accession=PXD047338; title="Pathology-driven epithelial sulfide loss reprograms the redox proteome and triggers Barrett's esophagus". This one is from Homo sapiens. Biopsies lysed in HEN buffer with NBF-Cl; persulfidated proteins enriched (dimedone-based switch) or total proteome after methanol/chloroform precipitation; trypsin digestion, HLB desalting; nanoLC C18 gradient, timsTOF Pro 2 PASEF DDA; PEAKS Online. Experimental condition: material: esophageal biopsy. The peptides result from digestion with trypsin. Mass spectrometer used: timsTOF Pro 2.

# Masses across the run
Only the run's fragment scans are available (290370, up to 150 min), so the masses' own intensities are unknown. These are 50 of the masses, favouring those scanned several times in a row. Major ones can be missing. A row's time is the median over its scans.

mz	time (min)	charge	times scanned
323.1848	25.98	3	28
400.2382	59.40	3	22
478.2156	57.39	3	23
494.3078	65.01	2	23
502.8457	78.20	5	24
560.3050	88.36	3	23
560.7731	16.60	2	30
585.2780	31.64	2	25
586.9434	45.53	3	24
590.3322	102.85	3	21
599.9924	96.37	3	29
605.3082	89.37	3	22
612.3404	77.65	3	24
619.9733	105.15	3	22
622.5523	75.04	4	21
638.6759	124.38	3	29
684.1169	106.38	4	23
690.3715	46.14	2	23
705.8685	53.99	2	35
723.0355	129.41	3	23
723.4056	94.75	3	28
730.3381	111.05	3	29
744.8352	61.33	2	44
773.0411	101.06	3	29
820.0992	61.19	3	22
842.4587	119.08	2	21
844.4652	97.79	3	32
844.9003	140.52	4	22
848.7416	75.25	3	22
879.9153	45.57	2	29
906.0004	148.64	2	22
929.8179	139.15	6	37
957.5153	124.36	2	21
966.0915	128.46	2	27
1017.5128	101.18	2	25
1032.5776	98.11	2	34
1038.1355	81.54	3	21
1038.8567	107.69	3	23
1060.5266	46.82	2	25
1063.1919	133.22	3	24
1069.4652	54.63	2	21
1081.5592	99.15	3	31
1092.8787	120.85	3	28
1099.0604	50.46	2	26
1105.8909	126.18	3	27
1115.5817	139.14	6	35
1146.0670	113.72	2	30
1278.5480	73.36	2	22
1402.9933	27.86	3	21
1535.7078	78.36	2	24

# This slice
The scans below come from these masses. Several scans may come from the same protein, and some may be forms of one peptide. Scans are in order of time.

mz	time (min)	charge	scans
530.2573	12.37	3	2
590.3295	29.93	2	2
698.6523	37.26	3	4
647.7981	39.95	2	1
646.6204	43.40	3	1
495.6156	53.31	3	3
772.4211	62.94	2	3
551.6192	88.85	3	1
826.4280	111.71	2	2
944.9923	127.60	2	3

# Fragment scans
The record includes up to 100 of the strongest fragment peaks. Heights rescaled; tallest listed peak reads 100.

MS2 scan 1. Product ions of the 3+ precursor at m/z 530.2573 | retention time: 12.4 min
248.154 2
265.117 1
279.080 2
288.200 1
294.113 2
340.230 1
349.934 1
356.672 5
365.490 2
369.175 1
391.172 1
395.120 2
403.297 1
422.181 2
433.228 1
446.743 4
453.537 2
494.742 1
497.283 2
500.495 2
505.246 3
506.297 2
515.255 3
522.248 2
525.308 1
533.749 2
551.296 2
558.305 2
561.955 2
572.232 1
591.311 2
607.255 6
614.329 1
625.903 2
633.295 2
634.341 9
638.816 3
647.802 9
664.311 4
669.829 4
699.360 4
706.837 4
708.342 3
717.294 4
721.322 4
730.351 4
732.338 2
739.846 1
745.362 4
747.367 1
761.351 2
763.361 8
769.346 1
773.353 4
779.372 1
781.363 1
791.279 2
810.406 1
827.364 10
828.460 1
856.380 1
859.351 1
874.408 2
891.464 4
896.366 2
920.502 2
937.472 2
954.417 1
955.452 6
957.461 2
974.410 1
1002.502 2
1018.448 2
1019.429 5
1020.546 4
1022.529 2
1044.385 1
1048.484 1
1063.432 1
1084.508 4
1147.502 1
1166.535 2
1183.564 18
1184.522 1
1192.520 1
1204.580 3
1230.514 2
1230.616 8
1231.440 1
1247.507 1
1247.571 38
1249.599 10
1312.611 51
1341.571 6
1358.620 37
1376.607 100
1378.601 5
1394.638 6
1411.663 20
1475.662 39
Plausible peptides: {"IVEYEKEM[Oxidation]EKM[Oxidation]K": 0.99}
Protein: ATP synthase peripheral stalk subunit d, mitochondrial (ATP5PD, O75947)
Annotated peaks:
| m/z | ion |
|---|---|
| 1376.607 | y10 |
| 1312.611 | y10-CH4SO |
| 1475.662 | y11 |
| 1247.571 | y9 |
| 1358.620 | y10-H2O |
| 1183.564 | y9-CH4SO |
| 827.364 | y6 |
| 763.361 | y6-CH4SO |
| 955.452 | y7 |
| 1084.508 | y8 |
| 891.464 | y7-CH4SO |
| 745.362 | b6-NH3 |
| 874.408 | b7-NH3 |
| 551.296 | y4 |
| 533.749 | y8-H2O++ |
| 1230.514 | y9-NH3 |

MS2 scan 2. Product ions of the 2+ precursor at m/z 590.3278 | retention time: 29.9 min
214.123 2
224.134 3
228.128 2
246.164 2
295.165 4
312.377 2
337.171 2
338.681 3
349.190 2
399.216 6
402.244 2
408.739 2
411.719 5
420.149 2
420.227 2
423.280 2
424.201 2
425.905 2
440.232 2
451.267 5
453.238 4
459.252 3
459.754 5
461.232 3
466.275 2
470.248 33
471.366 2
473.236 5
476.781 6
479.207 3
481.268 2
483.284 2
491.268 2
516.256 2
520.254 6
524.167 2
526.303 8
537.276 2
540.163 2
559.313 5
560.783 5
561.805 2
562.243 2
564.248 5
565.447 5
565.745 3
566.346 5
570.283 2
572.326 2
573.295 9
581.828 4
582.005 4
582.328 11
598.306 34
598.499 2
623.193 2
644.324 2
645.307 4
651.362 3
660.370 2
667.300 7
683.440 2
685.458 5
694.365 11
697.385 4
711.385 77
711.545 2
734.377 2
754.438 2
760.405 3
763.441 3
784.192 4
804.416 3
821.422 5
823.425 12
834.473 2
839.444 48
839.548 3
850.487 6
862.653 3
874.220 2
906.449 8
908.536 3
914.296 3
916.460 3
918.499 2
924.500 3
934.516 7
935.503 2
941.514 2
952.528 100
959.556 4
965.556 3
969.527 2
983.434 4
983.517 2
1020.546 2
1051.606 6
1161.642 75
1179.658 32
Plausible peptides: {"QVLQLQASHR": 0.99}
Protein: Ribosome-binding protein 1 (RRBP1, Q9P2E9)
Annotated peaks:
| m/z | ion |
|---|---|
| 952.528 | y8 |
| 711.385 | y6 |
| 839.444 | y7 |
| 598.306 | y5 |
| 470.248 | y4 |
| 1179.658 | p |
| 694.365 | y6-NH3 |
| 526.303 | y9++ |
| 934.516 | y8-H2O |
| 399.216 | y3 |
| 1051.606 | y9 |
| 850.487 | b8-H2O |
| 821.422 | y7-H2O |
| 451.267 | b4-H2O |
| 411.719 | y7-NH3++ |
| 581.828 | p-NH3++ |
| 763.441 | b7-H2O |
| 420.227 | y7++ |
| 935.503 | y8-NH3 |

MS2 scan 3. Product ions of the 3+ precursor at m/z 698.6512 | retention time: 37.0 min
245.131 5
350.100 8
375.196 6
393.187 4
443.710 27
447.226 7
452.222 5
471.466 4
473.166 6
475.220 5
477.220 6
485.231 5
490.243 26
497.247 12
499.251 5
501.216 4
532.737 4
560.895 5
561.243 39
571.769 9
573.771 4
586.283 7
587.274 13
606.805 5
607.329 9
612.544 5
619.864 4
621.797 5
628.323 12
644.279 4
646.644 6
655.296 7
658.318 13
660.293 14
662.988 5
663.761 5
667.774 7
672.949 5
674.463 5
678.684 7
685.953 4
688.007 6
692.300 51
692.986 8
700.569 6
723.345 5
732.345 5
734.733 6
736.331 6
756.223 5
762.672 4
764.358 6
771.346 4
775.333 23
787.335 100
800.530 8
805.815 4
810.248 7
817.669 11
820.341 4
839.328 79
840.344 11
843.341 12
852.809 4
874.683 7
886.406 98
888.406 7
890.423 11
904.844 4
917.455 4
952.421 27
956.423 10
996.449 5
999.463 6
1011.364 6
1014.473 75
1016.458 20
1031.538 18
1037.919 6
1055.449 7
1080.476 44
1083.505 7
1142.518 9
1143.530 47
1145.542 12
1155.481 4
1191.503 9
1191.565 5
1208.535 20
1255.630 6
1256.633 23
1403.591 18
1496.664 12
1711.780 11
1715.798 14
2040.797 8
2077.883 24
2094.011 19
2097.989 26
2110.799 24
Plausible peptides: {"RAM[Oxidation]ADPEVQQIM[Dioxidation]SDPAMR": 0.20, "RAM[Oxidation]ADPEVQQIMSDPAM[Dioxidation]R": 0.15}
Protein: Stress-induced-phosphoprotein 1 (STIP1, P31948), if the peptide is right
Annotated peaks for the leading candidate:
| m/z | ion |
|---|---|
| 787.335 | b7 |
| 886.406 | b8 |
| 839.328 | y7 |
| 1014.473 | b9 |
| 1080.476 | y9 |
| 561.243 | b5 |
| 443.710 | b8++ |
| 952.421 | y8 |
| 1208.535 | y10 |
| 497.247 | b5-CH4SO |
| 1191.503 | y10-NH3 |
| 571.769 | b10++ |
| 1142.518 | b10 |
| 692.986 | p-NH3+++ |
| 1255.630 | b11 |
| 723.345 | b7-CH4SO |
| 485.231 | internal-EVQQ |
| 996.449 | b9-H2O |

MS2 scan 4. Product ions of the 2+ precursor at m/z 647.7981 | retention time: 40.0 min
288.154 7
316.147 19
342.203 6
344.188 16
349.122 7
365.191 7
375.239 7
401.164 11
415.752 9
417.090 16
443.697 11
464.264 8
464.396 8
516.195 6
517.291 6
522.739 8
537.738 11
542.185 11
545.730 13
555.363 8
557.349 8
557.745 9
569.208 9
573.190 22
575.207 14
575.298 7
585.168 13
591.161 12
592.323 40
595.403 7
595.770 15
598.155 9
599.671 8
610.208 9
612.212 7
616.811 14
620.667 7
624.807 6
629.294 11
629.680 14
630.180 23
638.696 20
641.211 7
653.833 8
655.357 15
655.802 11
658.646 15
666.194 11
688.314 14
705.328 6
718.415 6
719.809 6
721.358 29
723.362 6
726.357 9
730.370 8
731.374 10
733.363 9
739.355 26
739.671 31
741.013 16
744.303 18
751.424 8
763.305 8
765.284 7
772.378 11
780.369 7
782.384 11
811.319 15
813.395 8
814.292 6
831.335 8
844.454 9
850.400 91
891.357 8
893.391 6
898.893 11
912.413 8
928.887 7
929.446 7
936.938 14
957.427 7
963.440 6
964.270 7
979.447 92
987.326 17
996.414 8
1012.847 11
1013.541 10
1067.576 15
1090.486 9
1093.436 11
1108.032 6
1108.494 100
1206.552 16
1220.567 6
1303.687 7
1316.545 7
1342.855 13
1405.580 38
Plausible peptides: {"SVEEEEQVW[Trp->Kynurenin]R": 0.90}
Protein: Ribosome-binding protein 1 (RRBP1, Q9P2E9)
Annotated peaks:
| m/z | ion |
|---|---|
| 1108.494 | y8 |
| 979.447 | y7 |
| 850.400 | y6 |
| 592.323 | y4 |
| 721.358 | y5 |
| 316.147 | b3 |
| 595.770 | y9-NH3++ |
| 1090.486 | y8-H2O |
| 831.335 | b7 |
| 464.264 | y3 |
| 365.191 | y2 |
| 288.154 | a3 |
| 575.298 | y4-NH3 |
| 516.195 | internal-EEEQ |

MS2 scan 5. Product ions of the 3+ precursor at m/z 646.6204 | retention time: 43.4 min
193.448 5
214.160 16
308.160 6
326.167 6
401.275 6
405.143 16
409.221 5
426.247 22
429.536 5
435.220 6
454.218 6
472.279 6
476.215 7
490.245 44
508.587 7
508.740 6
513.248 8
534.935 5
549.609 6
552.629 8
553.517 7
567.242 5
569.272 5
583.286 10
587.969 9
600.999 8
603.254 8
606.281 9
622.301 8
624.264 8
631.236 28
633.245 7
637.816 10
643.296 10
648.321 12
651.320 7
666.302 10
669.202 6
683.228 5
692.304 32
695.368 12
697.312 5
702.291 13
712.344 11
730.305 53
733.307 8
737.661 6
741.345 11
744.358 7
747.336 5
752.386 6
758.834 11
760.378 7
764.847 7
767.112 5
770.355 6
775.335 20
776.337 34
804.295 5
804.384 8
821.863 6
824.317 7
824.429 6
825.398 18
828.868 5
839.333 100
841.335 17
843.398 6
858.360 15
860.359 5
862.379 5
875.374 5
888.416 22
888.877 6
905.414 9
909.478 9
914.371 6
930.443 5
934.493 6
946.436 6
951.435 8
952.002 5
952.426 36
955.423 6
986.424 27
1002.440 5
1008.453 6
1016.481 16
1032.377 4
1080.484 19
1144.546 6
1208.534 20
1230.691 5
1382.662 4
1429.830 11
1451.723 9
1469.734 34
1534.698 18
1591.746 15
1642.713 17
Plausible peptides: {"AM[Oxidation]ADPEVQQIMSDPAM[Dioxidation]R": 0.35}
Protein: Stress-induced-phosphoprotein 1 (STIP1, P31948), if the peptide is right
Annotated peaks:
| m/z | ion |
|---|---|
| 839.333 | y7 |
| 730.305 | b7 |
| 952.426 | y8 |
| 631.236 | b6 |
| 986.424 | b9 |
| 1208.534 | y10 |
| 1080.484 | y9 |
| 841.335 | b8-NH3 |
| 405.143 | b4 |
| 858.360 | b8 |
| 695.368 | internal-PEVQQI |
| 758.834 | y13-NH3++ |
| 666.302 | b7-CH4SO |
| 603.254 | y5-H2O |
| 326.167 | internal-PEV |
| 308.160 | internal-PEV-H2O |
| 567.242 | b6-CH4SO |

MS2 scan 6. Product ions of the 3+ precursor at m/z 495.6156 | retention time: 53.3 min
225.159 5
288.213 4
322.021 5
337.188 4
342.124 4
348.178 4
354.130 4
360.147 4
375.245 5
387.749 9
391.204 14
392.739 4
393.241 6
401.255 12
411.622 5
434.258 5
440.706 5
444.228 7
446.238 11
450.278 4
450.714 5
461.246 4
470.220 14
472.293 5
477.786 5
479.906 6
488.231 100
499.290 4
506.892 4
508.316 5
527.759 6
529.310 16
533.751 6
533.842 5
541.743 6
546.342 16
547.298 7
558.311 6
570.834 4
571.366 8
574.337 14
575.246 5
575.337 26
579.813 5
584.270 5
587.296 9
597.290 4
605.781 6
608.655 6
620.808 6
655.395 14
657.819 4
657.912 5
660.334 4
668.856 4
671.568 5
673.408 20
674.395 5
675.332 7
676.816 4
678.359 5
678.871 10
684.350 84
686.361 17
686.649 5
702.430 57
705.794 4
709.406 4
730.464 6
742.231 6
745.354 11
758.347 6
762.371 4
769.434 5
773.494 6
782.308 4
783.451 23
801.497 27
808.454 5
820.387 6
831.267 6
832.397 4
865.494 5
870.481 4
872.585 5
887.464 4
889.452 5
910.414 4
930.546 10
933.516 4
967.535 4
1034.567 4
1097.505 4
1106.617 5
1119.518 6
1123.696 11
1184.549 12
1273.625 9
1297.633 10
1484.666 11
Plausible peptides: {"KFNALKVPVPEDK": 0.99}
Protein: ATP synthase peripheral stalk subunit d, mitochondrial (ATP5PD, O75947)
Annotated peaks:
| m/z | ion |
|---|---|
| 488.231 | y4 |
| 684.350 | y6 |
| 702.430 | b6 |
| 801.497 | b7 |
| 574.337 | b5 |
| 470.220 | y4-H2O |
| 401.255 | b7++ |
| 446.238 | internal-FNAL |
| 678.871 | y12++ |
| 587.296 | y5 |
| 444.228 | b4-NH3 |
| 773.494 | a7 |
| 461.246 | b4 |
| 342.124 | internal-PED |
| 392.739 | b7-NH3++ |

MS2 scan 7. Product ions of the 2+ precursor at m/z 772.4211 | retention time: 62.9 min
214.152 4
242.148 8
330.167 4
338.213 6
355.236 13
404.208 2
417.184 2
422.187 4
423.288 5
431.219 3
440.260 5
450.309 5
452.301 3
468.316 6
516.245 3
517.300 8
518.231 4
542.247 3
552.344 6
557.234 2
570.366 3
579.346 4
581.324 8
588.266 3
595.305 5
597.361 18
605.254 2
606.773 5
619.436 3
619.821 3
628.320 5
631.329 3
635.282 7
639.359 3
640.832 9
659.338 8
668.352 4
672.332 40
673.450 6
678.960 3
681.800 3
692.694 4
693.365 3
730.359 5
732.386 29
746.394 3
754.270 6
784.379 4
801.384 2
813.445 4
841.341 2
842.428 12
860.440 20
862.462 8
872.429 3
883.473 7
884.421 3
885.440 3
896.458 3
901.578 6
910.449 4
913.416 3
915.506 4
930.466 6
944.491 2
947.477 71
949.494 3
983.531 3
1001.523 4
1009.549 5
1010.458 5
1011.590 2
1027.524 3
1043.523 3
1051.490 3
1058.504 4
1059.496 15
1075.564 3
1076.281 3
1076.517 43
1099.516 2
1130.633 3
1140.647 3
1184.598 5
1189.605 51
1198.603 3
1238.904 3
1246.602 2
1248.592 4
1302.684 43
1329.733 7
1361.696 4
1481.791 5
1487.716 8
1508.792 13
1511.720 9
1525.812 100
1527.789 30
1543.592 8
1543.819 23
Plausible peptides: {"QLLLESQSQLDAAK": 0.99}
Protein: Ribosome-binding protein 1 (RRBP1, Q9P2E9)
Annotated peaks:
| m/z | ion |
|---|---|
| 947.477 | y9 |
| 1189.605 | y11 |
| 1076.517 | y10 |
| 1302.684 | y12 |
| 732.386 | y7 |
| 1543.819 | p |
| 860.440 | y8 |
| 597.361 | b5 |
| 1059.496 | y10-NH3 |
| 355.236 | b3 |
| 842.428 | y8-H2O |
| 242.148 | b2 |
| 517.300 | y5 |
| 468.316 | b4 |
| 930.466 | y9-NH3 |
| 338.213 | b3-NH3 |
| 628.320 | y6-NH3 |
| 450.309 | b4-H2O |
| 595.305 | y11++ |
| 1009.549 | b9-H2O |
| 579.346 | b5-H2O |
| 330.167 | internal-LES |
| 1058.504 | y10-H2O |
| 214.152 | a2 |
| 1027.524 | b9 |
| 1140.647 | b10 |
| 404.208 | y4 |

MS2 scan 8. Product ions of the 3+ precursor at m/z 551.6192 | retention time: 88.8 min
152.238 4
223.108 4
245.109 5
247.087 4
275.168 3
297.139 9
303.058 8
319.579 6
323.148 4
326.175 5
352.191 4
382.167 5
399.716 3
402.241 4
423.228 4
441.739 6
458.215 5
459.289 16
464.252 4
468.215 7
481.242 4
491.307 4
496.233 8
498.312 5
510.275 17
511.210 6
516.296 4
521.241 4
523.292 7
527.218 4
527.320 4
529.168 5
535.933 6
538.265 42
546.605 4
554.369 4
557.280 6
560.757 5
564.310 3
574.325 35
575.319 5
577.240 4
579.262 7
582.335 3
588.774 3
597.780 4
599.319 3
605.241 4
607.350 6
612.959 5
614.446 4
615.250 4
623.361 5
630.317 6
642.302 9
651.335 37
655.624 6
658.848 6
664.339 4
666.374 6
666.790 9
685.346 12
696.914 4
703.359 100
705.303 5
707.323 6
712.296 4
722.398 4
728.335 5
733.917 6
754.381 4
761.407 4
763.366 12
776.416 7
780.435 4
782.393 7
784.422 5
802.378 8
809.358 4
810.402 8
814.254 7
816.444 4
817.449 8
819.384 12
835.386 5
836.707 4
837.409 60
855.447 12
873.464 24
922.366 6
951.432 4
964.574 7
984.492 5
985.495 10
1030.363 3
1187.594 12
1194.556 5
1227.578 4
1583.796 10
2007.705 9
Plausible peptides: unidentified

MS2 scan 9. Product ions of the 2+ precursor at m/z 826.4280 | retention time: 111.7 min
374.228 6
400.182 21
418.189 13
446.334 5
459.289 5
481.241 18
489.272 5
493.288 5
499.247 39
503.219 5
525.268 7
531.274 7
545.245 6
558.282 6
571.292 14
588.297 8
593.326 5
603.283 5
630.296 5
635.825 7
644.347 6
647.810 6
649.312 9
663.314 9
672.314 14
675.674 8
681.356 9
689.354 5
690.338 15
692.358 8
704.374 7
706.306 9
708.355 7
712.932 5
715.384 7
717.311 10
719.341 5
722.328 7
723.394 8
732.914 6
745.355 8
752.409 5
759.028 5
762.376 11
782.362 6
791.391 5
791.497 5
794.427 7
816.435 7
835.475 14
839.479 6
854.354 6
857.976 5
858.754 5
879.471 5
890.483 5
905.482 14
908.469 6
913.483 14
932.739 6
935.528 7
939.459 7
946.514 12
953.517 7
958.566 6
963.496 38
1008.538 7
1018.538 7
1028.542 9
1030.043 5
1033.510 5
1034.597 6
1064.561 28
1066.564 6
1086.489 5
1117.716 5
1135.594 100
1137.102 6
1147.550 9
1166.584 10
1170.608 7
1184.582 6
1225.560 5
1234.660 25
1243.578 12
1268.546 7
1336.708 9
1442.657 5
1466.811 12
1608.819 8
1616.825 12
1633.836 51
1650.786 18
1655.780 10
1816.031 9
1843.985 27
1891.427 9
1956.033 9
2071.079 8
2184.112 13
Plausible peptides: {"TSQTVATFLDELAQK": 0.90}
Protein: Thimet oligopeptidase (THOP1, P52888)
Annotated peaks:
| m/z | ion |
|---|---|
| 1135.594 | y10 |
| 499.247 | b5-H2O |
| 963.496 | y8 |
| 1064.561 | y9 |
| 1234.660 | y11 |
| 400.182 | b4-H2O |
| 672.314 | b7-NH3 |
| 418.189 | b4 |
| 723.394 | y13-H2O++ |
| 588.297 | b6 |
| 816.435 | y7 |
| 689.354 | b7 |
| 459.289 | y4 |

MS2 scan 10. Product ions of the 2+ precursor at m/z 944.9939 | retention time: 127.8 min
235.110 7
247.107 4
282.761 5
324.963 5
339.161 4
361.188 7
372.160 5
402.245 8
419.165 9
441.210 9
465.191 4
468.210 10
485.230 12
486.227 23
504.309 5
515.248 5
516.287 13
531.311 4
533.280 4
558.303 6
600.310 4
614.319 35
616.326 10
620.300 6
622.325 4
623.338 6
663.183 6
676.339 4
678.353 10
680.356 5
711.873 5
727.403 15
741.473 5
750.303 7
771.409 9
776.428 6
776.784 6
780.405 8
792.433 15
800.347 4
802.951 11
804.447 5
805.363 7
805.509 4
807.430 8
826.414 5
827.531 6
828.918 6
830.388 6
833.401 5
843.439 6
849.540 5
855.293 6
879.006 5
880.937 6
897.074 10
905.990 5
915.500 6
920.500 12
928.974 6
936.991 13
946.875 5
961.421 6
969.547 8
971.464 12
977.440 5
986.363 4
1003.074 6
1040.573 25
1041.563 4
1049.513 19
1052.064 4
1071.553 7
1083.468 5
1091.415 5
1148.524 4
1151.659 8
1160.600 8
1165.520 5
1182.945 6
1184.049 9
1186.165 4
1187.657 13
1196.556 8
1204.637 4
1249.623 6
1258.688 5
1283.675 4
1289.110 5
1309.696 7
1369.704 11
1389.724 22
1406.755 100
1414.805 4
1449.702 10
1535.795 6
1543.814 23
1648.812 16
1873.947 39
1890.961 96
Plausible peptides: {"TIDW[Oxidation]VAFAEIIPQNQK": 0.35}
Protein: ATP synthase peripheral stalk subunit d, mitochondrial (ATP5PD, O75947), if the peptide is right
Annotated peaks:
| m/z | ion |
|---|---|
| 614.319 | y5 |
| 1040.573 | y9 |
| 1049.513 | b9 |
| 727.403 | y6 |
| 1187.657 | y10 |
| 771.409 | y13-H2O++ |
| 780.405 | y13++ |
| 969.547 | y8 |
| 828.918 | y14-H2O++ |
| 1258.688 | y11 |

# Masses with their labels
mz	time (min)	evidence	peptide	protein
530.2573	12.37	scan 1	IVEYEKEM[Oxidation]EKM[Oxidation]K	ATP5PD
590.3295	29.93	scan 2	QVLQLQASHR	RRBP1
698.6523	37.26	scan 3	RAM[Oxidation]ADPEVQQIM[Dioxidation]SDPAMR (only a guess)	STIP1, if the peptide is right
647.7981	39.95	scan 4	SVEEEEQVW[Trp->Kynurenin]R	RRBP1
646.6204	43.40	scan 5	AM[Oxidation]ADPEVQQIMSDPAM[Dioxidation]R (only a guess)	STIP1, if the peptide is right
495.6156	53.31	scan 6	KFNALKVPVPEDK	ATP5PD
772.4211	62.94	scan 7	QLLLESQSQLDAAK	RRBP1
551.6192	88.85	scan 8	unknown	-
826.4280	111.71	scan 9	TSQTVATFLDELAQK	THOP1
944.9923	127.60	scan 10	TIDW[Oxidation]VAFAEIIPQNQK (only a guess)	ATP5PD, if the peptide is right

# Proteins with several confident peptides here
- Scans 1 and 6: 2 peptides of ATP synthase peripheral stalk subunit d, mitochondrial (ATP5PD, O75947). These scans cover residues 73-85 and 112-123 of its 161 residues. Scan 10 may belong here too.
- Scans 2, 4 and 7: 3 peptides of Ribosome-binding protein 1 (RRBP1, Q9P2E9). These scans cover residues 865-874, 1148-1157 and 1228-1241 of its 1410 residues.